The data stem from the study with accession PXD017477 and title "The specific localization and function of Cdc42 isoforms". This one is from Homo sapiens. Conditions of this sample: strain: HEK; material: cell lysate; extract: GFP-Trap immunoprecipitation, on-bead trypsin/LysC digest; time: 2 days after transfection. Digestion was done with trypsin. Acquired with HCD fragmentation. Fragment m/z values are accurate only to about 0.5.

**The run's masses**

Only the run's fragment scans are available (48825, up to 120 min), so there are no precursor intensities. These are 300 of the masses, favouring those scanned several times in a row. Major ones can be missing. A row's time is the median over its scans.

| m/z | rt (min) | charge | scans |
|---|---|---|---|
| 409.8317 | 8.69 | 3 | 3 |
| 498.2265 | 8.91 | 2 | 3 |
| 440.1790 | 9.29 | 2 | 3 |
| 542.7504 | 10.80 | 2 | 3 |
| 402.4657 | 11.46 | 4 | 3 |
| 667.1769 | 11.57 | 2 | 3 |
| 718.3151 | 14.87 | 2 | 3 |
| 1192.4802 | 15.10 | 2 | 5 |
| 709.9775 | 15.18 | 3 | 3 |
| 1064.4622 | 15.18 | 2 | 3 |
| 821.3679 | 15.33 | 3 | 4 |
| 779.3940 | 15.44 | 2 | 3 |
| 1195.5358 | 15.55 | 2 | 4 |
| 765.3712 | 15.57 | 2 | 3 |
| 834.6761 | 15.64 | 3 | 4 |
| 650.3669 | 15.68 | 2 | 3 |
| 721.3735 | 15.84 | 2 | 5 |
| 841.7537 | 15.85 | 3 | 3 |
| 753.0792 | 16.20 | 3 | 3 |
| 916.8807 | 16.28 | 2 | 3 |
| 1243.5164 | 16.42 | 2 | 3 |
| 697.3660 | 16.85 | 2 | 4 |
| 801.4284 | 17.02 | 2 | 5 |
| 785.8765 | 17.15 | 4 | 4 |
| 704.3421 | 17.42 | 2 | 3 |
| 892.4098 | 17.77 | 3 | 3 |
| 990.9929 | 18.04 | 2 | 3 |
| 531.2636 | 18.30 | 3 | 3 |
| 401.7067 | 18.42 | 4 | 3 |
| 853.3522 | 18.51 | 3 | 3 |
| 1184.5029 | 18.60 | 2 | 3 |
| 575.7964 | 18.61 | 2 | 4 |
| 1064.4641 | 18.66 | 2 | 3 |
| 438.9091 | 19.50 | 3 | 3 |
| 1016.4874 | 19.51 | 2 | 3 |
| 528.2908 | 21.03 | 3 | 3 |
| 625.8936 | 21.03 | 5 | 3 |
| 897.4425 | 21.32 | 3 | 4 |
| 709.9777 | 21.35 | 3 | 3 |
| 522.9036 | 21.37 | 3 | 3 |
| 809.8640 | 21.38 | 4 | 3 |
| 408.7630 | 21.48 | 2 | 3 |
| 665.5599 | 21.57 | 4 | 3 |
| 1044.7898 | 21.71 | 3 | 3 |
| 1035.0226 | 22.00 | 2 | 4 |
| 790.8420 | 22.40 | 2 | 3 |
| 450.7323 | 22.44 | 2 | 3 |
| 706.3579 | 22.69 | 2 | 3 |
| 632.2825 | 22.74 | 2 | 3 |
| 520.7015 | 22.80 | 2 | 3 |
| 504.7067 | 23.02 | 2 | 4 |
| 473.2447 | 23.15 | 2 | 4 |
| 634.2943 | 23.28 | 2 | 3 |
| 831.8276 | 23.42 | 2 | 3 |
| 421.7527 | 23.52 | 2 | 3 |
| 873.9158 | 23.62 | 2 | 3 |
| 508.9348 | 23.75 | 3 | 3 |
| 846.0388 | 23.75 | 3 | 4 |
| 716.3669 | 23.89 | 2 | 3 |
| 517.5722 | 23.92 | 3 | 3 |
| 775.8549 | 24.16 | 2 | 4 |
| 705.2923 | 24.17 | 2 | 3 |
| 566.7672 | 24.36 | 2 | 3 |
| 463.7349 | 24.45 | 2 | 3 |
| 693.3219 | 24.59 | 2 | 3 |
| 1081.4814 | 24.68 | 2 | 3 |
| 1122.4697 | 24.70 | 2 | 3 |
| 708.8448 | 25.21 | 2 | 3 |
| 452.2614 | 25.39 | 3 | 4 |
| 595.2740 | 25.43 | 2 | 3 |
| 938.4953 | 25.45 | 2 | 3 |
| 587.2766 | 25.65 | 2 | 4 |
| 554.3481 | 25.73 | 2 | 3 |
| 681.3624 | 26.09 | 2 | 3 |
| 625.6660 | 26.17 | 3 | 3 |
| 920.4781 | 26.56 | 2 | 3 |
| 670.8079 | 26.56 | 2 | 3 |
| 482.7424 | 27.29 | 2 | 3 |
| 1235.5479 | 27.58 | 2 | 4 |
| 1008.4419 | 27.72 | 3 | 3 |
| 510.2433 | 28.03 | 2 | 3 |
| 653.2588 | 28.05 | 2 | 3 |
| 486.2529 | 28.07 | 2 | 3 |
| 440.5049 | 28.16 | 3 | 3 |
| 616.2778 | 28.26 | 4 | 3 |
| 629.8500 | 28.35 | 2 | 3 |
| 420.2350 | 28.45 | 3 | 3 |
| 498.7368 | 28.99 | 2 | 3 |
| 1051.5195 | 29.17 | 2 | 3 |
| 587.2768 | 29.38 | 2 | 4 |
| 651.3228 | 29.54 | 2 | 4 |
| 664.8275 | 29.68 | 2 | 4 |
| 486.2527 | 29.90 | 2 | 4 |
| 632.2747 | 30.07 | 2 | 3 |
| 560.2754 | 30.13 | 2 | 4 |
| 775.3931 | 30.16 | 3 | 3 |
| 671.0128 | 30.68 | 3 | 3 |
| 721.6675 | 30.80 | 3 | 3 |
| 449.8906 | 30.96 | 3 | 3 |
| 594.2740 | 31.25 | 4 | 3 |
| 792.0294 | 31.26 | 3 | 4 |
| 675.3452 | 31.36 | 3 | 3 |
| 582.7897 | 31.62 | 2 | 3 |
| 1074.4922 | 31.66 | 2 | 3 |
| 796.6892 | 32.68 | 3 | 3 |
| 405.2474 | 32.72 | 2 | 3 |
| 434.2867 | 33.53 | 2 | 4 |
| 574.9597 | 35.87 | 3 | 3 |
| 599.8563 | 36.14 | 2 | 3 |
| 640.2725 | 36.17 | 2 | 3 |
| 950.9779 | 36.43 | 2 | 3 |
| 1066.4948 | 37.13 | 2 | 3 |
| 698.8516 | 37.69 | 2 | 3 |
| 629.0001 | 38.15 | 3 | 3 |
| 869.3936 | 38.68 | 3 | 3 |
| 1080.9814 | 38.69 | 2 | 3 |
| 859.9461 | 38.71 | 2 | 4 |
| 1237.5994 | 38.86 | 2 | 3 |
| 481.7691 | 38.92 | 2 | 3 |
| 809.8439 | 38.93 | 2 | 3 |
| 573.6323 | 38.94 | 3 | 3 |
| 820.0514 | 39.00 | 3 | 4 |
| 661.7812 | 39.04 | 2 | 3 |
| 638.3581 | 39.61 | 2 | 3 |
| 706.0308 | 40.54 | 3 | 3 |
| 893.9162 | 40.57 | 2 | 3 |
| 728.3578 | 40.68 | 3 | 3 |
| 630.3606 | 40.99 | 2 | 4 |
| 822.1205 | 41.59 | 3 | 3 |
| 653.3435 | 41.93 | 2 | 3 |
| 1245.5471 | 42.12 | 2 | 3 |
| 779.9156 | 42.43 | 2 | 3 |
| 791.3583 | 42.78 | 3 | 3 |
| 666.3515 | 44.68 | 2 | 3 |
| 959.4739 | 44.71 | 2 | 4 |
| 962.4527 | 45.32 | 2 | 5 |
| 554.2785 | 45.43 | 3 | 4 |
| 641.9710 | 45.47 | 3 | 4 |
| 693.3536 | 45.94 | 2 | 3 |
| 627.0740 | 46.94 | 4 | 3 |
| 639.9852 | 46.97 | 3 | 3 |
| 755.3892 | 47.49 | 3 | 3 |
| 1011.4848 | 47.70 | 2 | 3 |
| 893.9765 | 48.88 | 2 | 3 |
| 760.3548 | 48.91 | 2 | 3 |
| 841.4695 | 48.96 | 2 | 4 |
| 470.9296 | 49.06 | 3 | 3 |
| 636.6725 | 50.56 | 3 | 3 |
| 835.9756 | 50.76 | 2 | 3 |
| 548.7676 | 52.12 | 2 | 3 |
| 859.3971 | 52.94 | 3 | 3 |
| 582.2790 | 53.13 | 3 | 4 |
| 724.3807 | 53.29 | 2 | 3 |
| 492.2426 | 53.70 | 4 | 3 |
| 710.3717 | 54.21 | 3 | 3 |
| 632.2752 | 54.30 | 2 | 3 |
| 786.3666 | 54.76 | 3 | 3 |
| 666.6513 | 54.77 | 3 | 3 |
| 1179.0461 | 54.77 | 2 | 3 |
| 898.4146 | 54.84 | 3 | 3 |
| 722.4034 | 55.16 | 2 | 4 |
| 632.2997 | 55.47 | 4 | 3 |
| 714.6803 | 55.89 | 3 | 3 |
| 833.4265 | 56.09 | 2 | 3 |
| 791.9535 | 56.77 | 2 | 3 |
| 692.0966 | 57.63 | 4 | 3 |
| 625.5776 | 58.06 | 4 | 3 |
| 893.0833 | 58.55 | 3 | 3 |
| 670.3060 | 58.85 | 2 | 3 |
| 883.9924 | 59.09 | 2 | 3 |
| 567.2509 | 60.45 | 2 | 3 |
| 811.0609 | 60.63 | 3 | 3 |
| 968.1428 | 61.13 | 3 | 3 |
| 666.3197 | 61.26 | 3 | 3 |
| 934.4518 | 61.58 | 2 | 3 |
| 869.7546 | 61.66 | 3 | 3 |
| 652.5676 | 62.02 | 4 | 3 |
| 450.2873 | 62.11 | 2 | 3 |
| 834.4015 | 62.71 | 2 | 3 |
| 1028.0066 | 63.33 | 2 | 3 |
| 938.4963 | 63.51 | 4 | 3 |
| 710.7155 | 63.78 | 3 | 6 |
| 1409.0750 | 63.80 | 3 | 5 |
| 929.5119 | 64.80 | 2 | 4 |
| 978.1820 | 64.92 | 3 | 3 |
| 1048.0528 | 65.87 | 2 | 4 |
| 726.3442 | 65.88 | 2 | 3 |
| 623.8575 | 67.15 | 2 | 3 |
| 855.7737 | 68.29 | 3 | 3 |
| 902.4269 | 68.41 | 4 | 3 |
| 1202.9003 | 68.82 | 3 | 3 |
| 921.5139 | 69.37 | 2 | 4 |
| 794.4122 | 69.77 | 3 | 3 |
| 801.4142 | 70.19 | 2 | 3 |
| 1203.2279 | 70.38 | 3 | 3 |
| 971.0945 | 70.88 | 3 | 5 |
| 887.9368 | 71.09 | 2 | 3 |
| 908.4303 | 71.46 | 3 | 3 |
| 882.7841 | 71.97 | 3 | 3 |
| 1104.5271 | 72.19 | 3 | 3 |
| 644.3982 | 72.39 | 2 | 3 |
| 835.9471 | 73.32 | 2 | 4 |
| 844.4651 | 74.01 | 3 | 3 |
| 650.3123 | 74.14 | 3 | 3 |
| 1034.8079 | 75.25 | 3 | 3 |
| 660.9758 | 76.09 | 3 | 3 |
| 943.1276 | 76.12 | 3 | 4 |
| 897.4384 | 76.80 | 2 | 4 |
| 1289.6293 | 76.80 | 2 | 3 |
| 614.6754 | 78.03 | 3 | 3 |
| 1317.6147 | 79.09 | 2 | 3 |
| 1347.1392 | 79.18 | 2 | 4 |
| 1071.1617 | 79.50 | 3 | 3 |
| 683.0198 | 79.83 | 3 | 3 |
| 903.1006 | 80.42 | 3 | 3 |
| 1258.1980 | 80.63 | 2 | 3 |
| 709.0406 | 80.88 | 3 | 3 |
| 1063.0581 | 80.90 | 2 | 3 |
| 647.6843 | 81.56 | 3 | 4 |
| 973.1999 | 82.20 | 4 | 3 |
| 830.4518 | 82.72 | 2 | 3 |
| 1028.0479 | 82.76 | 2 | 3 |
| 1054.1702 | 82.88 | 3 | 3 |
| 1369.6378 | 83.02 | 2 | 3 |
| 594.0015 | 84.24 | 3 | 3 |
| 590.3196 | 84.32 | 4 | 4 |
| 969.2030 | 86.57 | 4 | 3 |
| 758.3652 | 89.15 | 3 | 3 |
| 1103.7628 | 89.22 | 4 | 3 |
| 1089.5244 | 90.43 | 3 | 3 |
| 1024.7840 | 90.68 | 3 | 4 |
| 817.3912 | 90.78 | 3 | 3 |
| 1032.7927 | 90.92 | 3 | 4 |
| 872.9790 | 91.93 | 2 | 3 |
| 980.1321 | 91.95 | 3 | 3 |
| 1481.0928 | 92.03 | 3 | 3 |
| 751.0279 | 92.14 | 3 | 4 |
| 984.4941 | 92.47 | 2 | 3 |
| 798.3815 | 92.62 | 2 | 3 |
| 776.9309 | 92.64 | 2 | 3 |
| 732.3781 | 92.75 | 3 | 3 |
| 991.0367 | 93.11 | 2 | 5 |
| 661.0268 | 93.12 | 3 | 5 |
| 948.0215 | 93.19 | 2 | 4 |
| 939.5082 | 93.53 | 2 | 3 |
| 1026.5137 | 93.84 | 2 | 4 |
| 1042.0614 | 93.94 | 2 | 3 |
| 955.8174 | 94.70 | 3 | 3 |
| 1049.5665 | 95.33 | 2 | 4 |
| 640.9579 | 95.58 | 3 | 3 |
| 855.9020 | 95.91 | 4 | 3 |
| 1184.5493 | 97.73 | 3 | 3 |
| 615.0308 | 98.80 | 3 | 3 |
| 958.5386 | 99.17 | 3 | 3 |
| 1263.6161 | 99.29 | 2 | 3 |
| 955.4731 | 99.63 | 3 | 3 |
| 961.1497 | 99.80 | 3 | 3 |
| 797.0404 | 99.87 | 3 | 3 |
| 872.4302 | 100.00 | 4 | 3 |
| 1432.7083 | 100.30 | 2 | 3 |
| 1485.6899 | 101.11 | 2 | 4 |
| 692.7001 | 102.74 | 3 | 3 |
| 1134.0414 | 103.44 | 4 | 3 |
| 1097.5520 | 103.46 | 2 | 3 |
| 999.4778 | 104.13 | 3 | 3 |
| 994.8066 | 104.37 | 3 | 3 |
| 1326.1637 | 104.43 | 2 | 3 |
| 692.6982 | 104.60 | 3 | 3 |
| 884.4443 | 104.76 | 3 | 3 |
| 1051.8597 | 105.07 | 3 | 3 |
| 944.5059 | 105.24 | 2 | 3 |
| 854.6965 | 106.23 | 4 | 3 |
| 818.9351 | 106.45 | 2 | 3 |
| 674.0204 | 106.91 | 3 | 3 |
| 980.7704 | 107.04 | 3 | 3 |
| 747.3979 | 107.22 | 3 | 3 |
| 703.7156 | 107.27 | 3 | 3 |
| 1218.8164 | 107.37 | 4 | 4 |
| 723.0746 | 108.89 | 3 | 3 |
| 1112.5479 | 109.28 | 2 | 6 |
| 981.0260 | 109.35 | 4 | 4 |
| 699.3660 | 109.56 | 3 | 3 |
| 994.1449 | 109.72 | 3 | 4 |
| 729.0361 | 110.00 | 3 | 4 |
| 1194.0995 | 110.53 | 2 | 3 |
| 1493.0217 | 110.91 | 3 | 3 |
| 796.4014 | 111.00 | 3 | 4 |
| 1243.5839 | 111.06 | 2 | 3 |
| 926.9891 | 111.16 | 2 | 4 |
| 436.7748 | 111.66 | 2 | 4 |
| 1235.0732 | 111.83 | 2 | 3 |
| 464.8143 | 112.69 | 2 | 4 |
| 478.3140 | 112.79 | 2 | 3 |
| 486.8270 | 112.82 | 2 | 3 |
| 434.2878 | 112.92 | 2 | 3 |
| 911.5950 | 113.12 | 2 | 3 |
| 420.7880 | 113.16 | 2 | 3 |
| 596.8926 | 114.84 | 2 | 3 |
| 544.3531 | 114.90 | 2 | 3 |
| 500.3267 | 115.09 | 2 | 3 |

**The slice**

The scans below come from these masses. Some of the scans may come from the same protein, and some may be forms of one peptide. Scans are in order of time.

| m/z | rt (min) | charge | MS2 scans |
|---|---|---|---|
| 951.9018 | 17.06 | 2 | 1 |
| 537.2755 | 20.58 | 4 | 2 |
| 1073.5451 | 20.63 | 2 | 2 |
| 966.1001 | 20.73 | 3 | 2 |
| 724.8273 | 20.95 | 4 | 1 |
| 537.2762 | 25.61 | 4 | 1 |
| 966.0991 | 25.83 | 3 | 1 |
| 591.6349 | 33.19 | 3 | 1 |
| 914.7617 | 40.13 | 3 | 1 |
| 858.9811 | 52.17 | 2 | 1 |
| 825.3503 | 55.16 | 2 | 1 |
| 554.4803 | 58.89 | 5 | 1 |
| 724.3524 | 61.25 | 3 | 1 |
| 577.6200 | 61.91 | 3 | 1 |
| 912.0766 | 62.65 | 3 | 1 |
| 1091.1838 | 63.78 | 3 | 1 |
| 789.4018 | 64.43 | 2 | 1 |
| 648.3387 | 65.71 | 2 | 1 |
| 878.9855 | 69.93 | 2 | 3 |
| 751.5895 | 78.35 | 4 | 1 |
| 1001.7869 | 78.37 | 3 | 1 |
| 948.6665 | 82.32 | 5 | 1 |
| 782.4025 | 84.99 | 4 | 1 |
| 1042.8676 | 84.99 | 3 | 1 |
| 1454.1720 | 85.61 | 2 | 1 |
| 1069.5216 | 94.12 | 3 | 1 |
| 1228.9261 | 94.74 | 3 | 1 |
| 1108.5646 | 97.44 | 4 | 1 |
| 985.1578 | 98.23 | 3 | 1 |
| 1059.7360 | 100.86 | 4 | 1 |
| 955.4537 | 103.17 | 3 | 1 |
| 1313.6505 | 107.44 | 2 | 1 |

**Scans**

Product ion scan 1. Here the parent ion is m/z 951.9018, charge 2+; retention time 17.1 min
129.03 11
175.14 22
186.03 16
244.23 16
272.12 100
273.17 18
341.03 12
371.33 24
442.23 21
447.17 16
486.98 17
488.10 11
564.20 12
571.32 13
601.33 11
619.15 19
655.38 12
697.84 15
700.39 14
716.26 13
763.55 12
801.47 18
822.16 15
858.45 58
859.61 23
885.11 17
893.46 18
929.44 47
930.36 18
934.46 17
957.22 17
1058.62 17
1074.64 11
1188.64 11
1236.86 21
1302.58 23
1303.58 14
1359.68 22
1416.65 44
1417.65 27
Proposed peptides:
#1 ANDGEGGDEEAGTEEAVPR [0.99]
From: Cdc42 effector protein 4 (CDC42EP4, Q9H3Q1)
Fragment annotation: 272.12 y2; 858.45 y8; 929.44 y9; 1416.65 y14; 1417.65 y14 isotope; 371.33 y3; 1302.58 y12; 1359.68 y13; 175.14 y1; 442.23 y4; 930.36 y9 isotope; 801.47 y7; 1058.62 y10; 486.98 b5; 957.22 b10-NH3; 186.03 b2; 700.39 y6; 1303.58 y12 isotope; 716.26 b8; 571.32 y5; 341.03 b4-NH3; 601.33 b7

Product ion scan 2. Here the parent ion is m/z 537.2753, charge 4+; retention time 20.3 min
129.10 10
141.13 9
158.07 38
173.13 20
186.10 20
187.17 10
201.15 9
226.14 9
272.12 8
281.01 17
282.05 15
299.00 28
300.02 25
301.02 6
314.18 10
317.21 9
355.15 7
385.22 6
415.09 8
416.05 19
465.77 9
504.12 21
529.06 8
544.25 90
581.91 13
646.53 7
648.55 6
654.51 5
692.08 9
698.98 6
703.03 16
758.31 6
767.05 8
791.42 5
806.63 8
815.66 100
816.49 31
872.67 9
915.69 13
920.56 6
Proposed peptides:
#1 NAMSLPQLNEKEAAEKGTSK [0.90]
From: Cdc42 effector protein 4 (CDC42EP4, Q9H3Q1)
Fragment annotation: 815.66 y15^2; 544.25 y15^3; 158.07 a2; 186.10 b2; 703.03 y13^2; 915.69 y17^2; 581.91 y16^3; 129.10 y1-H2O; 317.21 b3 or y3-H2O; 767.05 y14^2; 806.63 y15-H2O^2; 646.53 y12^2; 920.56 y9; 791.42 y8; 654.51 y18^3

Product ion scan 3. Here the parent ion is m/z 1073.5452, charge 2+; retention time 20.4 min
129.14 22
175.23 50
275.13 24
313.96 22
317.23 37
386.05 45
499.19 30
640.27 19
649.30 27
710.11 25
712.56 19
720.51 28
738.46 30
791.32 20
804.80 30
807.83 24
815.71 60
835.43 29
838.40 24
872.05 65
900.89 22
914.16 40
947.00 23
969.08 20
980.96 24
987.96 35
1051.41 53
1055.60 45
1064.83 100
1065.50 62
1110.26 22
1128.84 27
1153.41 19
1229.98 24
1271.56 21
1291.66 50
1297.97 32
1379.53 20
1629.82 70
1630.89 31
Proposed peptides:
#1 NAMSLPQLNEKEAAEKGTSK [0.90]
From: Cdc42 effector protein 4 (CDC42EP4, Q9H3Q1)
Fragment annotation: 1064.83 parent-H2O^2; 1629.82 y15; 872.05 y16^2; 1065.50 parent-NH3^2; 815.71 y15^2; 1291.66 y12; 386.05 b4-H2O; 317.23 b3; 1630.89 y15 isotope; 499.19 b5-H2O; 720.51 y7; 649.30 y6; 980.96 y18^2; 838.40 b8-NH3; 129.14 y1-H2O; 791.32 y8

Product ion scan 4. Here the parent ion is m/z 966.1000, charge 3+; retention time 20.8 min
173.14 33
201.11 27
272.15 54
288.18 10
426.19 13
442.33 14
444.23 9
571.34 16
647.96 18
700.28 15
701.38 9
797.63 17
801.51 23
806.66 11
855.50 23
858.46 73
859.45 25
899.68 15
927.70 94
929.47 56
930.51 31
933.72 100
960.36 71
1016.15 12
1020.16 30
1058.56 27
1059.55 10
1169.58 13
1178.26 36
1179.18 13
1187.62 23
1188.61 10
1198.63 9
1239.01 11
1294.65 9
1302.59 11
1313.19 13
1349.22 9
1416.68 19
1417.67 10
Compared with scan 1, the neutral mass is about 993.49 Da heavier. Recurring here: scan 1's y4, y5, y7, y8, y9, y10, y12 and y14.
Proposed peptides:
#1 SLSSS(ph)PVKKANDGEGGDEEAGTEEAVPR [0.75]
#2 SLSS(ph)SPVKKANDGEGGDEEAGTEEAVPR [0.15]
#3 SLS(ph)SSPVKKANDGEGGDEEAGTEEAVPR [0.05]
From: Cdc42 effector protein 4 (CDC42EP4, Q9H3Q1)
Fragment annotation for the first candidate: 933.72 parent-H3PO4^3; 858.46 y8; 960.36 parent-H2O^3; 929.47 y9; 272.15 y2; 1178.26 y23^2; 173.14 a2; 930.51 y9 isotope; 1020.16 b20^2; 1058.56 y10; 201.11 b2; 801.51 y7; 1187.62 y11; 855.50 b17^2; 1416.68 y14; 647.96 b12^2 or b20-H3PO4^3; 571.34 y5; 899.68 y26^3; 442.33 y4; 1313.19 b26^2; 1016.15 y20^2; 806.66 b17-H3PO4^2; 1302.59 y12; 1059.55 y10 isotope; 1188.61 y11 isotope; 288.18 b3; 1417.67 y14 isotope; 1294.65 b12; 444.23 b5-H3PO4

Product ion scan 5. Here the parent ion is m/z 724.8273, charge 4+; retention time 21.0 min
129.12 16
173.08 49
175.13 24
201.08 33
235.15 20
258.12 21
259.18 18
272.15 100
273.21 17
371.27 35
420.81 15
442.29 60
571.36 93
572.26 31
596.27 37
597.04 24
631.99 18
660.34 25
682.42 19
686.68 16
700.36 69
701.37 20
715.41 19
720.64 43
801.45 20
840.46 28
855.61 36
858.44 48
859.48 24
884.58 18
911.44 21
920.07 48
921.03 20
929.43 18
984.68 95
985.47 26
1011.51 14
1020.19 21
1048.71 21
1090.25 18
Proposed peptides: no reliable match

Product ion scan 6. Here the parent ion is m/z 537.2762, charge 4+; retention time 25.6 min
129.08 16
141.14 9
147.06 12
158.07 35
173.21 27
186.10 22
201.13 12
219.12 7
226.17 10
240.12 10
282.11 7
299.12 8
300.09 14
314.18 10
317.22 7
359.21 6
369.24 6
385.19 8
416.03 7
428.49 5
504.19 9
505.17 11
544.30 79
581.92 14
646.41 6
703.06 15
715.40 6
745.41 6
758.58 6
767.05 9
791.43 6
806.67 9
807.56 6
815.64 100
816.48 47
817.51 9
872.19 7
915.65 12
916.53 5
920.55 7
Same neutral mass as scan 3, in a different charge state, but 5 min later. Shared peaks include that scan's y8, y15^2 and y16^2.
Proposed peptides:
#1 NAMSLPQLNEKEAAEKGTSK [0.99]
From: Cdc42 effector protein 4 (CDC42EP4, Q9H3Q1)
Fragment annotation: 815.64 y15^2; 544.30 y15^3; 158.07 a2; 186.10 b2; 129.08 y1-H2O; 703.06 y13^2; 300.09 b3-NH3; 581.92 y16^3; 915.65 y17^2; 147.06 y1; 767.05 y14^2; 806.67 y15-H2O^2; 299.12 b3-H2O; 872.19 y16^2; 920.55 y9; 791.43 y8; 646.41 y12^2

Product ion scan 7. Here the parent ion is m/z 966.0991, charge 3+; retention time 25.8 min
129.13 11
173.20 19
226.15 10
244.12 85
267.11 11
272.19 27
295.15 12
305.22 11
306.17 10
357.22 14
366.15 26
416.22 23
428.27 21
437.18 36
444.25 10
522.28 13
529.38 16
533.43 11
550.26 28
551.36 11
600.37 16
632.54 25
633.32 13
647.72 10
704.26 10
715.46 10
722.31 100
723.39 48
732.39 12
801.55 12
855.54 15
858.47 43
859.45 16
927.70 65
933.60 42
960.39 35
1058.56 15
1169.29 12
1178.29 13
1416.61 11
Proposed peptides:
#1 SLSSS(ph)PVKKANDGEGGDEEAGTEEAVPR [0.35]
#2 S(ph)LSSSPVKKANDGEGGDEEAGTEEAVPR [0.20]
#3 SLSS(ph)SPVKKANDGEGGDEEAGTEEAVPR [0.15]
#4 SLS(ph)SSPVKKANDGEGGDEEAGTEEAVPR [0.15]
From: Cdc42 effector protein 4 (CDC42EP4, Q9H3Q1)
Fragment annotation for the first candidate: 858.47 y8; 933.60 parent-H3PO4^3; 960.39 parent-H2O^3; 272.19 y2; 173.20 a2; 855.54 b17^2; 1058.56 y10; 357.22 b4-H2O; 1178.29 y23^2; 1169.29 y23-H2O^2; 801.55 y7; 533.43 b10^2; 1416.61 y14; 647.72 b12^2 or b20-H3PO4^3; 444.25 b5-H3PO4

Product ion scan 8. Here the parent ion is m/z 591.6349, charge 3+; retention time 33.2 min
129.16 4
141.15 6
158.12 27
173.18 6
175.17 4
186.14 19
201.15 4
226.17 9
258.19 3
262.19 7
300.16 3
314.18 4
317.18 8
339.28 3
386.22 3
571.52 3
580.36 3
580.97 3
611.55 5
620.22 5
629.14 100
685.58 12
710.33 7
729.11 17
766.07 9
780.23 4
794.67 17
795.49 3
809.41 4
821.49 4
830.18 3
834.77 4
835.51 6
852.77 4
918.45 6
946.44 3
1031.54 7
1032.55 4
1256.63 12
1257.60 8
Relative to scan 2, the neutral mass is about 373.19 Da lighter. The peaks in common include scan 2's b2. Moved by the same mass, divided by the ion's charge: scan 2's y14^2 to 580.36 (y10^2 here), y15^2 to 629.14 (y11^2 here), y17^2 to 729.11 (y13^2 here).
Proposed peptides:
#1 NAMSLPQLNEKEAAEK [0.99]
From: Cdc42 effector protein 4 (CDC42EP4, Q9H3Q1)
Fragment annotation: 629.14 y11^2; 158.12 a2; 186.14 b2; 794.67 y14^2; 729.11 y13^2; 1256.63 y11; 685.58 y12^2; 1257.60 y11 isotope; 317.18 b3; 1031.54 y9; 918.45 y8; 1032.55 y9 isotope; 129.16 y1-H2O; 300.16 b3-NH3; 830.18 y15^2; 258.19 y2-H2O; 580.36 y10^2; 386.22 b4-H2O

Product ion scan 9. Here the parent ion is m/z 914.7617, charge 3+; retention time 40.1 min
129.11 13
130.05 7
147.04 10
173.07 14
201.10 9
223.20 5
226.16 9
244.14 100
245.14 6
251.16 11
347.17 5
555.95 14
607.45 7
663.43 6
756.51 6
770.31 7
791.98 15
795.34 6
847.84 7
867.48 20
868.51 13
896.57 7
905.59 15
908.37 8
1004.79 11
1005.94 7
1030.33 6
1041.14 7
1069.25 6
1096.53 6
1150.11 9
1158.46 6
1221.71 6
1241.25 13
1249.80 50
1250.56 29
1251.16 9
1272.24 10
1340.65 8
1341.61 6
Proposed peptides:
#1 TVCDWETGHEPFNDPALRGEKDPK selected as M+1 [0.90]
From: Cytoplasmic FMR1-interacting protein 1 (CYFIP1, Q7L576)
Fragment annotation: 244.14 y2; 1249.80 b22^2; 173.07 a2; 555.95 y10^2; 129.11 y1-H2O; 1004.79 y18^2; 147.04 y1; 226.16 y2-H2O; 201.10 b2; 908.37 parent-H2O^3; 1158.46 b10; 1069.25 y19^2; 795.34 b21^3

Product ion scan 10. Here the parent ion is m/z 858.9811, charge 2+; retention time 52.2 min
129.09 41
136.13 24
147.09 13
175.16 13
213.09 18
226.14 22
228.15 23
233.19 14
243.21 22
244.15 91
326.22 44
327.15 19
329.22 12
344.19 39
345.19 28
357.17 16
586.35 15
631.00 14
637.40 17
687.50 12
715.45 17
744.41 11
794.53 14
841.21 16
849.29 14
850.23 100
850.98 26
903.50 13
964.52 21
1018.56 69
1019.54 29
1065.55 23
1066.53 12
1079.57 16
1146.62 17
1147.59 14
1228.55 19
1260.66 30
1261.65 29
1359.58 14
Proposed peptides:
#1 ETLINKGFVEIQTPK [0.99]
From: Aspartate--tRNA ligase, cytoplasmic (DARS1, P14868)
Fragment annotation: 850.23 parent-H2O^2; 244.15 y2; 1018.56 y9; 326.22 b3-H2O; 129.09 y1-H2O; 344.19 b3; 1260.66 y11; 1019.54 y9 isotope; 1261.65 y11 isotope; 345.19 y3; 226.14 y2-H2O; 213.09 b2-H2O; 715.45 y6; 1146.62 y10; 586.35 y5; 1147.59 y10 isotope; 794.53 y14^2; 631.00 y11^2; 903.50 b8; 147.09 y1; 687.50 y12^2; 744.41 y13^2

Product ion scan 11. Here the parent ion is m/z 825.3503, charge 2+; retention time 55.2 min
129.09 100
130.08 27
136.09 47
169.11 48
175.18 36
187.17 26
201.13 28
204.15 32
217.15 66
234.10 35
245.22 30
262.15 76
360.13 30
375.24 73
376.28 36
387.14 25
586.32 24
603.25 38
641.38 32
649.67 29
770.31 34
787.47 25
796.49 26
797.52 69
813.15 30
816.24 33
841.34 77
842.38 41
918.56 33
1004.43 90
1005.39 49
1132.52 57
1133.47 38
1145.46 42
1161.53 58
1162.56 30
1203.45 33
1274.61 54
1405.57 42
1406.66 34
Proposed peptides:
#1 IMDSAQYAEFCESR [0.90]
From: Transcription initiation protein SPT3 homolog (SUPT3H, O75486)
Fragment annotation: 1004.43 y8; 841.34 y7; 262.15 y2; 217.15 a2; 1132.52 y9; 1005.39 y8 isotope; 136.09 Y immonium; 1405.57 y12; 842.38 y7 isotope; 1133.47 y9 isotope; 175.18 y1; 1406.66 y12 isotope; 770.31 y6; 1203.45 y10; 816.24 parent-H2O^2; 641.38 y5; 245.22 b2; 360.13 b3

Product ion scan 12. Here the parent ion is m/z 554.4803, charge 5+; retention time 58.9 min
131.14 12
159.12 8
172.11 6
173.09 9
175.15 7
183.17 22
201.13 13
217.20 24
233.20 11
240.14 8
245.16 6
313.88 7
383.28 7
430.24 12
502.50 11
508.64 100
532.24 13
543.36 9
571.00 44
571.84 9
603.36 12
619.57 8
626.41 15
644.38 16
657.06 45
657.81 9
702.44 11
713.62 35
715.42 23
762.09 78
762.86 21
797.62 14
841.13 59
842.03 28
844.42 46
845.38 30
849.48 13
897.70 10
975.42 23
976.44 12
Proposed peptides:
#1 SRADLTAEMISAPLGDFRHTMHVGR [0.99]
From: Cdc42 effector protein 4 (CDC42EP4, Q9H3Q1)
Fragment annotation: 508.64 y13^3; 762.09 y13^2; 841.13 y15^2; 844.42 b8; 657.06 y11^2; 571.00 y9^2; 713.62 y12^2; 845.38 b8 isotope; 715.42 b7; 975.42 b9; 644.38 b6; 626.41 b6-H2O; 797.62 y14^2; 532.24 y14^3; 976.44 b9 isotope; 430.24 b4; 897.70 y16^2; 543.36 b5; 175.15 y1

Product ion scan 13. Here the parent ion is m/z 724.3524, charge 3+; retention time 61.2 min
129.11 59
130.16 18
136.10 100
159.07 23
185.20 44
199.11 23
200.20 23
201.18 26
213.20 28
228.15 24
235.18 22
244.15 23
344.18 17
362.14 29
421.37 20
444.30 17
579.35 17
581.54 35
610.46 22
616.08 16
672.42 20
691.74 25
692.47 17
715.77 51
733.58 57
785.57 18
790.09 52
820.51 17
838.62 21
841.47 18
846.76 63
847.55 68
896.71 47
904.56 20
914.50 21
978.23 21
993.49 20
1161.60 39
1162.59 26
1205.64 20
Proposed peptides:
#1 ESYVNLCSNPEDKLQIYR [0.90]
From: Cullin-5 (CUL5, Q93034)
Fragment annotation: 136.10 Y immonium; 846.76 y14^2; 733.58 y12^2; 790.09 y13^2; 896.71 y15^2; 1161.60 y9; 581.54 y9^2; 362.14 b3-H2O; 1162.59 y9 isotope; 199.11 b2-H2O; 978.23 y16^2; 692.47 y5; 820.51 y6; 579.35 y4

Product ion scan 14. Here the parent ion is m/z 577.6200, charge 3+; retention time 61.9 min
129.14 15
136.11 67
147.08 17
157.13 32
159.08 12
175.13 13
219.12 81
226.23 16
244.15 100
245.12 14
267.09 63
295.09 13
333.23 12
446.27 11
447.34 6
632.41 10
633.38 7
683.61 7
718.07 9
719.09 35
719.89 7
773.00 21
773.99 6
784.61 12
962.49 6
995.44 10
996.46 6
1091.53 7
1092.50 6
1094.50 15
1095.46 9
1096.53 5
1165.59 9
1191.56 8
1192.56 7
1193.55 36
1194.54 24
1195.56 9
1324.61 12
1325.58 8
Proposed peptides:
#1 YMACCLLYRGDVVPK [0.90]
From: Tubulin alpha-1B chain (TUBA1B, P68363) (or a close relative)
Fragment annotation: 244.15 y2; 136.11 Y immonium; 267.09 a2; 719.09 y13^2; 147.08 y1; 226.23 y2-H2O; 129.14 y1-H2O; 295.09 b2; 784.61 y14^2; 683.61 y12^2

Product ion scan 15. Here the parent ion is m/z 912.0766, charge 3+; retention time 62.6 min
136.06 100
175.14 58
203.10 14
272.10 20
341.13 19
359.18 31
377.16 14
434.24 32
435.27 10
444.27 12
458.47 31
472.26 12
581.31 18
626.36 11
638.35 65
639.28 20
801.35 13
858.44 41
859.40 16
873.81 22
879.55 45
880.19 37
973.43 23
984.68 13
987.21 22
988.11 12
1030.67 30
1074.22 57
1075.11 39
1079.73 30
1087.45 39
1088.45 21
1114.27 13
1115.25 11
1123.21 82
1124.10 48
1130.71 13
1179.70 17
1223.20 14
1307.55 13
Proposed peptides:
#1 DSSSLSSCTSGILEERS[+79.9663]PAFRGPDR [0.60]
#2 DSSSLSSCTS[+79.9663]GILEERSPAFRGPDR [0.05]
From: Cdc42 effector protein 4 (CDC42EP4, Q9H3Q1), if the peptide is right
Fragment annotation for the first candidate: 1123.21 y20^2; 175.14 y1; 1074.22 y20-H3PO4^2; 879.55 parent-H3PO4^3; 359.18 b4-H2O; 458.47 y8^2; 1030.67 y19-H3PO4^2; 1079.73 y19^2; 873.81 y24^3; 987.21 y18-H3PO4^2; 272.10 b3-H2O or y2-H2O; 1179.70 y21^2; 203.10 b2; 1223.20 b23^2 or y22^2; 377.16 b4; 984.68 y17^2; 1130.71 y21-H3PO4^2; 1114.27 y20-H2O^2; 801.35 y7-NH3; 444.27 y4; 472.26 b5-H2O

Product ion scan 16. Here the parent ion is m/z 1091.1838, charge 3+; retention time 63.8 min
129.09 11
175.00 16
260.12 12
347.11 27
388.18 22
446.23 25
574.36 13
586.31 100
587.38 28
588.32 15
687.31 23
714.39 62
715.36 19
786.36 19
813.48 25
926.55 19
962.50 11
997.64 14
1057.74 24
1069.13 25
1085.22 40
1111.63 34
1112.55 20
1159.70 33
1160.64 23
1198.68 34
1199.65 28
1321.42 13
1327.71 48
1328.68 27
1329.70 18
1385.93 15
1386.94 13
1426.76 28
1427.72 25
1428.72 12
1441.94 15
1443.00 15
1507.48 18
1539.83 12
Proposed peptides:
#1 MQQLQESLLRDEGTSQEEMESRFELEK selected as M+1 [0.60]
From: Sestrin-2 (SESN2, P58004), if the peptide is right
Fragment annotation: 1085.22 parent-H2O^3; 1426.76 y11; 1427.72 y11 isotope; 388.18 b3; 1441.94 b24^2; 1385.93 y23^2; 1321.42 y22^2; 260.12 b2; 129.09 y1-H2O

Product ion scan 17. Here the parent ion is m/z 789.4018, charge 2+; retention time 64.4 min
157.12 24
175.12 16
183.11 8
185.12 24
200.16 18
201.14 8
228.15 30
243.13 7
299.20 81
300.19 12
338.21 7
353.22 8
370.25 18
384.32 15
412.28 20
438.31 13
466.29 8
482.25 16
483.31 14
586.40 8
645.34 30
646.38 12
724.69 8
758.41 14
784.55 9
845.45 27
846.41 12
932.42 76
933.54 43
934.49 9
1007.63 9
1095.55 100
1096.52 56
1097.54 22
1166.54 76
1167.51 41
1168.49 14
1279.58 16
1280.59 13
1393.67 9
Proposed peptides:
#1 ALNLAYSSIYGSYR [0.99]
From: Cytoplasmic FMR1-interacting protein 1 (CYFIP1, Q7L576)
Fragment annotation: 1095.55 y9; 299.20 b3; 932.42 y8; 1166.54 y10; 1167.51 y10 isotope; 645.34 y5; 845.45 y7; 185.12 b2; 157.12 a2 or y1-H2O; 412.28 b4; 482.25 y4; 175.12 y1; 1279.58 y11; 384.32 a4; 483.31 b5; 758.41 y6; 1280.59 y11 isotope; 846.41 y7 isotope; 646.38 b6; 1393.67 y12; 466.29 b5-NH3; 338.21 y2

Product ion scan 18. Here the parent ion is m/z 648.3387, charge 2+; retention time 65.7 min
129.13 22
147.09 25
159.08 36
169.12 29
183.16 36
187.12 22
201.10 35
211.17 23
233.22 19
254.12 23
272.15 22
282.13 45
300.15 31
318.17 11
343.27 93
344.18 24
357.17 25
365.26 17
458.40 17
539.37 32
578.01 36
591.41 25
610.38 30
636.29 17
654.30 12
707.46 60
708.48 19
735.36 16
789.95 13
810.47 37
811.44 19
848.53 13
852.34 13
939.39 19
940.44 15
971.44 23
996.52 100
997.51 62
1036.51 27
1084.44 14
Proposed peptides:
#1 [+42.0106]-ASVGECPAPVPVK [0.90]
From: ATP synthase F(0) complex subunit f, mitochondrial (ATP5MF, P56134)
Fragment annotation: 996.52 y10; 343.27 y3; 997.51 y10 isotope; 707.46 y7; 282.13 b3-H2O; 810.47 y8; 183.16 b2-H2O; 201.10 b2; 539.37 y5; 300.15 b3; 610.38 y6; 357.17 b4; 147.09 y1; 272.15 a3; 129.13 y1-H2O; 708.48 y7 isotope; 811.44 y8 isotope; 939.39 y9

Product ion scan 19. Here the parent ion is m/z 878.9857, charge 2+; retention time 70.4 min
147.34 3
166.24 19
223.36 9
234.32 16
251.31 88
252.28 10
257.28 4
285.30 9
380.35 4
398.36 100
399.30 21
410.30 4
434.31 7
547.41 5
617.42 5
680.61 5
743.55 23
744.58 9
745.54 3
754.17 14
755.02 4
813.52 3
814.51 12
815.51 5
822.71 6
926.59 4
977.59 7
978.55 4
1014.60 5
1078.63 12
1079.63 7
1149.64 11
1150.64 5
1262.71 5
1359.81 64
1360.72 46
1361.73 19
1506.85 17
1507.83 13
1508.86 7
Proposed peptides:
#1 IHFPLATYAPVISAEK [0.99]
From: Tubulin alpha-1B chain (TUBA1B, P68363) (or a close relative)
Fragment annotation: 398.36 b3; 251.31 b2; 1359.81 y13; 1360.72 y13 isotope; 743.55 y7; 399.30 b3 isotope; 1506.85 y14; 754.17 y14^2; 1507.83 y14 isotope; 1078.63 y10; 814.51 y8; 1149.64 y11; 744.58 y7 isotope; 223.36 a2; 434.31 y4; 977.59 y9; 1079.63 y10 isotope; 822.71 y15^2; 1150.64 y11 isotope; 1014.60 b9; 680.61 y13^2; 547.41 y5; 815.51 y8 isotope; 1262.71 y12; 978.55 y9 isotope; 380.35 b3-H2O; 926.59 b8-NH3; 813.52 y15-H2O^2; 147.34 y1

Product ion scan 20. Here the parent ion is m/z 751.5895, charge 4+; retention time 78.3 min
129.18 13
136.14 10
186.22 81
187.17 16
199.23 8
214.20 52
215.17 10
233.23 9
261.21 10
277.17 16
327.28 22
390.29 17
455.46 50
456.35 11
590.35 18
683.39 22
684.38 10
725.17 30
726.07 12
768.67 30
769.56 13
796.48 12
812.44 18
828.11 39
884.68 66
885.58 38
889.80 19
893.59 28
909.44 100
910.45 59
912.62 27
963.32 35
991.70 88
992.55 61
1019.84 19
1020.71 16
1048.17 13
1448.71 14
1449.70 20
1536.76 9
Proposed peptides: none found

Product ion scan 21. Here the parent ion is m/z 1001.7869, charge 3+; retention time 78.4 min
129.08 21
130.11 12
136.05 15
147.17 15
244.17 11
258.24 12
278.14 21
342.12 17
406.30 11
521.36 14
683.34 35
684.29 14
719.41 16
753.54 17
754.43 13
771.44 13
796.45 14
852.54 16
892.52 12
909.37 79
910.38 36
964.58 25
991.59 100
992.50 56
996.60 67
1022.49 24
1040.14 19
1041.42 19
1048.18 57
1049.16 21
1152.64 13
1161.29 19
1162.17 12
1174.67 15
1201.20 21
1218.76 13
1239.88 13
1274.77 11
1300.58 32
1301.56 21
Proposed peptides:
#1 NARPEDLMNMQHCNLLCLPE[-18.0106]NYQM[+15.9949]K [0.30]
From: N-alpha-acetyltransferase 10 (NAA10, P41227), if the peptide is right
Fragment annotation: 909.37 b8-H2O; 910.38 b8-H2O isotope; 683.34 b6; 1300.58 b11; 129.08 y1-H2O; 1201.20 b21-H2O^2; 1301.56 b11 isotope; 1041.42 b9; 1040.14 b18-H2O^2; 1161.29 y19^2; 342.12 b3 or b6^2; 852.54 y14^2; 719.41 b12^2; 147.17 y1; 136.05 Y immonium; 796.45 b7; 521.36 b9^2; 684.29 b6 isotope; 1218.76 y20^2

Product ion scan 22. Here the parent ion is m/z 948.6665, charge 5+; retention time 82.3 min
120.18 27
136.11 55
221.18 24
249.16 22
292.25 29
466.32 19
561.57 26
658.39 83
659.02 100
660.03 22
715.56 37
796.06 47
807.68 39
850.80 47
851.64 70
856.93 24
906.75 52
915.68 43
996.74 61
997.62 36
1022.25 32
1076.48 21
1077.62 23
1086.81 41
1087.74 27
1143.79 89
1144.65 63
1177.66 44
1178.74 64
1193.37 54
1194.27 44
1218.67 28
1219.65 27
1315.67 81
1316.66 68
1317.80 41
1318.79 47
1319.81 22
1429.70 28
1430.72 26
Proposed peptides:
#1 TFTSQHFVQTPNKPDVTNENVFCIYQSAINPPHYELIYQR [0.90]
From: Transmembrane protein 209 (TMEM209, Q96SK2)
Fragment annotation: 1143.79 b20^2; 658.39 y10^2; 1315.67 y10; 1316.66 y10 isotope; 996.74 y16^2; 136.11 Y immonium; 1193.37 b21^2; 796.06 b21^3; 1177.66 b10; 1086.81 b19^2; 807.68 b14^2 or y13^2; 715.56 y11^2; 1022.25 b18^2; 1218.67 y9; 1429.70 y11; 120.18 F immonium; 1430.72 y11 isotope; 561.57 y8^2; 221.18 a2; 856.93 y21^3; 1077.62 b19-H2O^2; 249.16 b2; 1076.48 b9; 466.32 y3

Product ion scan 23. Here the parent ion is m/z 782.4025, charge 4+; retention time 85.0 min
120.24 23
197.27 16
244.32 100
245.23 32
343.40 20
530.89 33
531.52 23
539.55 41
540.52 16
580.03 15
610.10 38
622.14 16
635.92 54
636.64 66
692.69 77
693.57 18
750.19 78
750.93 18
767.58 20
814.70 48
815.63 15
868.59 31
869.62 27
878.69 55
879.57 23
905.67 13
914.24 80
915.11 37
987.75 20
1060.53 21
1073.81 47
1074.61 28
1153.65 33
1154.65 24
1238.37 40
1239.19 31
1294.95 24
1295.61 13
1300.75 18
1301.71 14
Proposed peptides:
#1 RNGAAGPHSPDPLLDEQAFGDLTDLPVVPK [0.99]
From: Cdc42 effector protein 4 (CDC42EP4, Q9H3Q1)
Fragment annotation: 244.32 y2; 914.24 b18^2; 750.19 b15^2; 692.69 b14^2; 878.69 b17^2; 635.92 b13^2; 814.70 b16^2; 1073.81 b21^2; 539.55 y5; 1238.37 b24^2; 610.10 b18^3; 1153.65 y11; 530.89 b11^2; 868.59 y8; 1154.65 y11 isotope; 1294.95 b25^2; 120.24 F immonium; 1060.53 b11; 767.58 y7; 343.40 y3; 987.75 b19^2; 1300.75 y12 or y24^2; 540.52 y5 isotope

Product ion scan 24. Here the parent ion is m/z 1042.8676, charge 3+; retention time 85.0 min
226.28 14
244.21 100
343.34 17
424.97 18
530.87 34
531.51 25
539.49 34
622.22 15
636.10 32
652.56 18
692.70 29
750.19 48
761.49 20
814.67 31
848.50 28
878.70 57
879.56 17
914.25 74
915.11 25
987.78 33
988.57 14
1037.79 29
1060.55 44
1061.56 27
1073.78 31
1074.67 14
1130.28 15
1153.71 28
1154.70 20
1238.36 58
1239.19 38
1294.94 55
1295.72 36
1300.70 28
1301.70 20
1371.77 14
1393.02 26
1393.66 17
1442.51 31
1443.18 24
The same neutral mass as scan 23, in a different charge state and at about the same time. Recurring here: scan 23's b19^2, b21^2, b24^2, b25^2, y2, y3, y5 and y11.
Proposed peptides:
#1 RNGAAGPHSPDPLLDEQAFGDLTDLPVVPK [0.99]
From: Cdc42 effector protein 4 (CDC42EP4, Q9H3Q1)
Fragment annotation: 244.21 y2; 914.25 b18^2; 1238.36 b24^2; 878.70 b17^2; 1294.94 b25^2; 750.19 b15^2; 1060.55 b11; 530.87 b11^2; 539.49 y5; 987.78 b19^2; 636.10 b13^2; 1073.78 b21^2; 814.67 b16^2; 1442.51 b28^2; 692.70 b14^2; 1153.71 y11; 848.50 b9; 1300.70 y12 or y24^2; 1061.56 b11 isotope; 1393.02 b27^2; 761.49 b8; 1154.70 y11 isotope; 652.56 y6; 424.97 b9^2; 343.34 y3; 1130.28 b22^2; 1371.77 y13; 226.28 y2-H2O

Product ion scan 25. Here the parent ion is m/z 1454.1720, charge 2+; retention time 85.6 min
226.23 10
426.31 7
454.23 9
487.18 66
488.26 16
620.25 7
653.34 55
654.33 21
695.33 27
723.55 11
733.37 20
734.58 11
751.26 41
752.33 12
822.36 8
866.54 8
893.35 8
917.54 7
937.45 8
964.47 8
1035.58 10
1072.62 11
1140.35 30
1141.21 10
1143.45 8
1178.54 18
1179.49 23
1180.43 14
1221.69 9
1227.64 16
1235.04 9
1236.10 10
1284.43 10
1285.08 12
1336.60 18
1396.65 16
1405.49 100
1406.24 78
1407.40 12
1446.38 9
Proposed peptides:
#1 AGPDLPSLPSHALEDEGWAAAAPS(ph)PGSAR [0.95]
From: Cdc42 effector protein 4 (CDC42EP4, Q9H3Q1)
Fragment annotation: 1405.49 parent-H3PO4^2; 487.18 y5; 653.34 y7-H3PO4; 751.26 y7 or b8; 695.33 y14-H2O^2; 1179.49 y23^2; 733.37 b8-H2O; 1178.54 y24-H3PO4^2; 488.26 y5 isotope; 1227.64 y24^2; 1072.62 b11; 723.55 a8; 1284.43 y25^2; 1035.58 y11; 226.23 b3; 1221.69 y12; 454.23 b5; 1235.04 y25-H3PO4^2; 893.35 y9; 822.36 y8; 866.54 y10-H3PO4; 964.47 y10; 937.45 y11-H3PO4; 1143.45 b12; 620.25 b7-H2O; 917.54 b10-H2O; 426.31 a5

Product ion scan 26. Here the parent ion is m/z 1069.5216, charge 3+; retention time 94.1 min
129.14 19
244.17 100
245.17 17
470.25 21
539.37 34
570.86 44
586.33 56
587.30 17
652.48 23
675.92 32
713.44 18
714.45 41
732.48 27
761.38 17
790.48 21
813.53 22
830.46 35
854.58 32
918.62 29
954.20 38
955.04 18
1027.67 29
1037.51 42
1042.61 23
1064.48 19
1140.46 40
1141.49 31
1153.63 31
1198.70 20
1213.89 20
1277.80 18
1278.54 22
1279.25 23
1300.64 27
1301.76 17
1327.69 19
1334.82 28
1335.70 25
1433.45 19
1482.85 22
Compared with scan 24, the neutral mass is about 79.96 Da heavier. Shared peaks include that scan's b8, y2, y5, y6 and y11. Shifted by that mass, divided by the ion's charge: scan 24's b11 to 1140.46, b11^2 to 570.86, b13^2 to 675.92, b14^2 to 732.48, b16^2 to 854.58.
Proposed peptides:
#1 RNGAAGPHS(ph)PDPLLDEQAFGDLTDLPVVPK [0.90]
From: Cdc42 effector protein 4 (CDC42EP4, Q9H3Q1)
Fragment annotation: 244.17 y2; 570.86 b11^2; 1140.46 b11; 954.20 b18^2; 830.46 b9-H3PO4; 539.37 y5; 675.92 b13^2; 854.58 b16^2; 1141.49 b11 isotope; 1153.63 y11; 918.62 b17^2; 1027.67 b19^2; 1334.82 b25^2; 1300.64 y12; 732.48 b14^2; 652.48 y6; 1042.61 b11-H3PO4; 1278.54 b24^2; 470.25 b5; 1064.48 b21-H3PO4^2; 1433.45 b28-H3PO4^2; 129.14 a1 or y1-H2O; 761.38 b8; 1301.76 y12 isotope

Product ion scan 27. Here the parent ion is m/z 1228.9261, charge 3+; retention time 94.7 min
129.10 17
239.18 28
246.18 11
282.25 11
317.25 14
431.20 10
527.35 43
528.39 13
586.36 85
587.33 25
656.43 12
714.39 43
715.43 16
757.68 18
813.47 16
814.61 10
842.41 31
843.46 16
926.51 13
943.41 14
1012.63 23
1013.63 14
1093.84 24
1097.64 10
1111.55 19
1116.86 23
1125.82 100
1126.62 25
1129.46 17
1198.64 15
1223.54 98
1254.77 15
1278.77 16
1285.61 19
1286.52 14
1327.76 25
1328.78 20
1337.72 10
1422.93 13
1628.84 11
Proposed peptides:
#1 HTQENCETWGVNGETGTLVDMKELGIWEPLAVK [0.90]
From: T-complex protein 1 subunit gamma (CCT3, P49368)
Fragment annotation: 1125.82 y10; 527.35 y5; 842.41 b7 or y7; 239.18 b2; 1012.63 y9; 1111.55 b9-H2O; 1285.61 b11; 757.68 y13^2; 1129.46 b9; 129.10 y1-H2O; 1278.77 y24^2; 1254.77 y11; 1013.63 y9 isotope; 1286.52 b11 isotope; 317.25 y3; 943.41 b8; 528.39 y5 isotope; 656.43 y6; 246.18 y2; 1628.84 y14

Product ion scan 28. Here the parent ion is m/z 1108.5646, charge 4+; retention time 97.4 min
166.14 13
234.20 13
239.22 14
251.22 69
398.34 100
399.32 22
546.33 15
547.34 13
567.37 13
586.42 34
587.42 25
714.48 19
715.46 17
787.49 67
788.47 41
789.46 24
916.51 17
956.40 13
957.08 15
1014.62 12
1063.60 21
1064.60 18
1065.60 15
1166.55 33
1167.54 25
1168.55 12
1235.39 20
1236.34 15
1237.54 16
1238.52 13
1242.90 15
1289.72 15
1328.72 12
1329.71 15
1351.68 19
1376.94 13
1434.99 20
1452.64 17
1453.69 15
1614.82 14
Against scan 19, this peptide measures about 2674.27 Da heavier. Shared peaks include that scan's b2, b3 and b9.
Proposed peptides:
#1 IHFPLATYAPVISAEKAYHEQLSVAEITNACFEPANQMVK [0.90]
From: Tubulin alpha-1B chain (TUBA1B, P68363) (or a close relative)
Fragment annotation: 398.34 b3; 251.22 b2; 787.49 y7; 788.47 y7 isotope; 1166.55 y10; 1167.54 y10 isotope; 399.32 b3 isotope; 1063.60 y9; 1351.68 y12; 1452.64 y13; 916.51 y8; 1237.54 y11; 1453.69 y13 isotope; 1238.52 y11 isotope; 234.20 b2-NH3; 956.40 b26^3; 1014.62 b9

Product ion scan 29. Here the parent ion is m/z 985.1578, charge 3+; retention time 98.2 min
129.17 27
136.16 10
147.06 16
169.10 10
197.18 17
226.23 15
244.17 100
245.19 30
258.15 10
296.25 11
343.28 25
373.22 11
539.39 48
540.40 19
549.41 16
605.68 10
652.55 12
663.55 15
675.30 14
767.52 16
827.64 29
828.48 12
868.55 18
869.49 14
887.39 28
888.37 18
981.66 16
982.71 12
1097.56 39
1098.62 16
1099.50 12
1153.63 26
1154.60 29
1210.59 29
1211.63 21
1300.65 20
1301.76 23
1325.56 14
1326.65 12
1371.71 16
Against scan 23, the neutral mass is about 173.13 Da lighter. Shared peaks include that scan's y2, y3, y5, y7, y8 and y11. Moved by the same mass, divided by the ion's charge: that scan's b11 to 887.39 (b10 here), b13^2 to 549.41 (b12^2 here), b14^2 to 605.68 (b13^2 here), b15^2 to 663.55 (b14^2 here), b18^2 to 827.64 (b17^2 here).
Proposed peptides:
#1 N(-nh3)GAAGPHSPDPLLDEQAFGDLTDLPVVPK [0.65]
From: Cdc42 effector protein 4 (CDC42EP4, Q9H3Q1), if the peptide is right
Fragment annotation: 244.17 y2; 539.39 y5; 1097.56 b12; 827.64 b17^2; 1210.59 b13; 887.39 b10; 129.17 y1-H2O; 1153.63 y11; 343.28 y3; 1211.63 b13 isotope; 1300.65 y12 or y24^2; 540.40 y5 isotope; 868.55 y8; 888.37 b10 isotope; 767.52 y7; 981.66 y9; 1098.62 b12 isotope; 147.06 y1; 1371.71 y13; 549.41 b12^2; 663.55 b14^2; 1325.56 b14; 675.30 b8; 652.55 y6; 982.71 y9 isotope; 1326.65 b14 isotope; 605.68 b13^2

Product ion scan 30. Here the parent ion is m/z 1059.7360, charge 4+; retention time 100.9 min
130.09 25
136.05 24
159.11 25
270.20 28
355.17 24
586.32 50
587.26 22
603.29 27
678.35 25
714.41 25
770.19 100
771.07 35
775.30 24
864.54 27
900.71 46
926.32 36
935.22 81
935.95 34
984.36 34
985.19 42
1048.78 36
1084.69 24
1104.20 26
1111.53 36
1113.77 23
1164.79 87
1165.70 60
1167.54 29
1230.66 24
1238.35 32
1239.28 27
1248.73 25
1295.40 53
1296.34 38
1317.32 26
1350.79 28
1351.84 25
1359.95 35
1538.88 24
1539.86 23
Proposed peptides:
#1 ATDPSMSEQDWSAIQNFCEQVNTDPNGPTHAPWLLAHK [0.90]
From: ADP-ribosylation factor-binding protein GGA2 (GGA2, Q9UJY4)
Fragment annotation: 770.19 y14^2; 1164.79 y21^2; 935.22 y17^2; 1295.40 y23^2; 1048.78 y19^2; 1238.35 y22^2; 270.20 b3-H2O; 603.29 b6; 864.54 y7; 1104.20 y20-H2O^2; 1248.73 b11; 159.11 W immonium; 130.09 y1-NH3; 1538.88 y14; 1230.66 b11-H2O; 355.17 y3; 1539.86 y14 isotope

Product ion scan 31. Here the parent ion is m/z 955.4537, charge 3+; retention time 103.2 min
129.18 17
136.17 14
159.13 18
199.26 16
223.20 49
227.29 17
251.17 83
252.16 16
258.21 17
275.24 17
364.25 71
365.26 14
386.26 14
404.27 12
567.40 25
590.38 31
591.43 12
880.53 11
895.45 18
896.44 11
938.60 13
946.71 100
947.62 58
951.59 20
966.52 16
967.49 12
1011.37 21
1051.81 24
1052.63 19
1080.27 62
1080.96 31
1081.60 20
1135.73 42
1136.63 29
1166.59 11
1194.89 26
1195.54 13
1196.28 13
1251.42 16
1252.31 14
Proposed peptides:
#1 SYILTQGPLPNTCGHFWEMVWEQK [0.90]
From: Tyrosine-protein phosphatase non-receptor type 1 (PTPN1, P18031)
Fragment annotation: 946.71 y15^2; 251.17 b2; 364.25 b3; 1080.27 y18^2; 223.20 a2; 1135.73 y8; 590.38 y4; 1136.63 y8 isotope; 1194.89 y20^2; 1051.81 y17^2; 159.13 W immonium; 258.21 y2-NH3; 275.24 y2; 129.18 y1-H2O; 1251.42 y21^2; 136.17 Y immonium; 386.26 y3-H2O; 365.26 b3 isotope; 591.43 y4 isotope; 404.27 y3; 1166.59 b11-H2O

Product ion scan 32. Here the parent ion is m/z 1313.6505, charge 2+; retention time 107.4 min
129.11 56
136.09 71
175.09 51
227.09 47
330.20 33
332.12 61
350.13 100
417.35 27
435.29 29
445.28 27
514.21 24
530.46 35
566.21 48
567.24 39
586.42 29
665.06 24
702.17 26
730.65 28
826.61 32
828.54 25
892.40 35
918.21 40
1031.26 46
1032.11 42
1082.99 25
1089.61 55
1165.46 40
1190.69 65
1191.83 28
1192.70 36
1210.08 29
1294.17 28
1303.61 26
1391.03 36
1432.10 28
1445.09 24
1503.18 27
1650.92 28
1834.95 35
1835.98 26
Proposed peptides:
#1 YADICPEPSPYSITGFNQILLER [0.90]
From: Unconventional myosin-XIX (MYO19, Q96H55)
Fragment annotation: 350.13 b3; 1190.69 y10; 332.12 b3-H2O; 1089.61 y9; 175.09 y1; 566.21 b5; 1031.26 y18^2; 918.21 y16^2; 1834.95 y16; 530.46 y4; 435.29 a4; 1650.92 y14; 1191.83 y10 isotope; 445.28 b4-H2O; 417.35 y3; 1835.98 y16 isotope; 1303.61 y11; 1082.99 y19^2

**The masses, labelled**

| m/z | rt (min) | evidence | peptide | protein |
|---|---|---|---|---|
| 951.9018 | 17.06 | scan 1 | ANDGEGGDEEAGTEEAVPR | CDC42EP4 |
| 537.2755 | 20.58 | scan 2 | NAMSLPQLNEKEAAEKGTSK | CDC42EP4 |
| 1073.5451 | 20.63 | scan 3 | NAMSLPQLNEKEAAEKGTSK | CDC42EP4 |
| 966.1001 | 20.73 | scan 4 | SLSSS(ph)PVKKANDGEGGDEEAGTEEAVPR (site uncertain) | CDC42EP4 |
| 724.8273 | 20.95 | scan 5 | unknown | - |
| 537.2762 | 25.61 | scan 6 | NAMSLPQLNEKEAAEKGTSK | CDC42EP4 |
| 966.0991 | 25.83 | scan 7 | SLSSS(ph)PVKKANDGEGGDEEAGTEEAVPR (site uncertain) | CDC42EP4 |
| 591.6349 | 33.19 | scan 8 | NAMSLPQLNEKEAAEK | CDC42EP4 |
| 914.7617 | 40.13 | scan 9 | TVCDWETGHEPFNDPALRGEKDPK selected as M+1 | CYFIP1 |
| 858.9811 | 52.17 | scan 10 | ETLINKGFVEIQTPK | DARS1 |
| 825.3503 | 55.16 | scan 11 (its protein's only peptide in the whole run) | IMDSAQYAEFCESR | SUPT3H (rests on one peptide) |
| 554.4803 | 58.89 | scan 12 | SRADLTAEMISAPLGDFRHTMHVGR | CDC42EP4 |
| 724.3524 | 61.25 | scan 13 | ESYVNLCSNPEDKLQIYR | CUL5 |
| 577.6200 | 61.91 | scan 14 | YMACCLLYRGDVVPK | TUBA1B (or a close relative) |
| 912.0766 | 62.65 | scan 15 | DSSSLSSCTSGILEERS[+79.9663]PAFRGPDR (uncertain) | CDC42EP4, if the peptide is right |
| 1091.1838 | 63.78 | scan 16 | MQQLQESLLRDEGTSQEEMESRFELEK selected as M+1 (uncertain) | SESN2, if the peptide is right |
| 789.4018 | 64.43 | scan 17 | ALNLAYSSIYGSYR | CYFIP1 |
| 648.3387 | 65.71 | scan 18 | [+42.0106]-ASVGECPAPVPVK | ATP5MF |
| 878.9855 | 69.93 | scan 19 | IHFPLATYAPVISAEK | TUBA1B (or a close relative) |
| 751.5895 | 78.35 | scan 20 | unknown | - |
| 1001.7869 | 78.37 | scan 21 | NARPEDLMNMQHCNLLCLPE[-18.0106]NYQM[+15.9949]K (only a guess) | NAA10, if the peptide is right |
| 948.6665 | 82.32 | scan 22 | TFTSQHFVQTPNKPDVTNENVFCIYQSAINPPHYELIYQR | TMEM209 |
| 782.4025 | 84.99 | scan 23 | RNGAAGPHSPDPLLDEQAFGDLTDLPVVPK | CDC42EP4 |
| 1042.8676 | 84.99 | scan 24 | RNGAAGPHSPDPLLDEQAFGDLTDLPVVPK | CDC42EP4 |
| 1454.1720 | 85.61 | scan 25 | AGPDLPSLPSHALEDEGWAAAAPS(ph)PGSAR | CDC42EP4 |
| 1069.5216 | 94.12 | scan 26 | RNGAAGPHS(ph)PDPLLDEQAFGDLTDLPVVPK | CDC42EP4 |
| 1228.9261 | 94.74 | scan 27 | HTQENCETWGVNGETGTLVDMKELGIWEPLAVK | CCT3 |
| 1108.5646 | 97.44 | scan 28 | IHFPLATYAPVISAEKAYHEQLSVAEITNACFEPANQMVK | TUBA1B (or a close relative) |
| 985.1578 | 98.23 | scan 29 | N(-nh3)GAAGPHSPDPLLDEQAFGDLTDLPVVPK (uncertain) | CDC42EP4, if the peptide is right |
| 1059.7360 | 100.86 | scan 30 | ATDPSMSEQDWSAIQNFCEQVNTDPNGPTHAPWLLAHK | GGA2 |
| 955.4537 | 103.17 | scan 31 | SYILTQGPLPNTCGHFWEMVWEQK | PTPN1 |
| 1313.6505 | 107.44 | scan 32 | YADICPEPSPYSITGFNQILLER | MYO19 |

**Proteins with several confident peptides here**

- Scans 1, 2, 3, 4, 6, 7, 8, 12, 23, 24, 25 and 26: 7 peptides of Cdc42 effector protein 4 (CDC42EP4, Q9H3Q1). These scans cover residues 18-42, 115-134, 138-195 and 269-297 of its 356 residues. Scans 15 and 29 may belong here too.
- Scans 9 and 17: 2 peptides of Cytoplasmic FMR1-interacting protein 1 (CYFIP1, Q7L576). These scans cover residues 517-540 and 893-906 of its 1253 residues.
- Scans 14, 19 and 28: 3 peptides of Tubulin alpha-1B chain (TUBA1B, P68363). These scans cover residues 265-304 and 312-326 of its 451 residues. Each could also come from a close relative.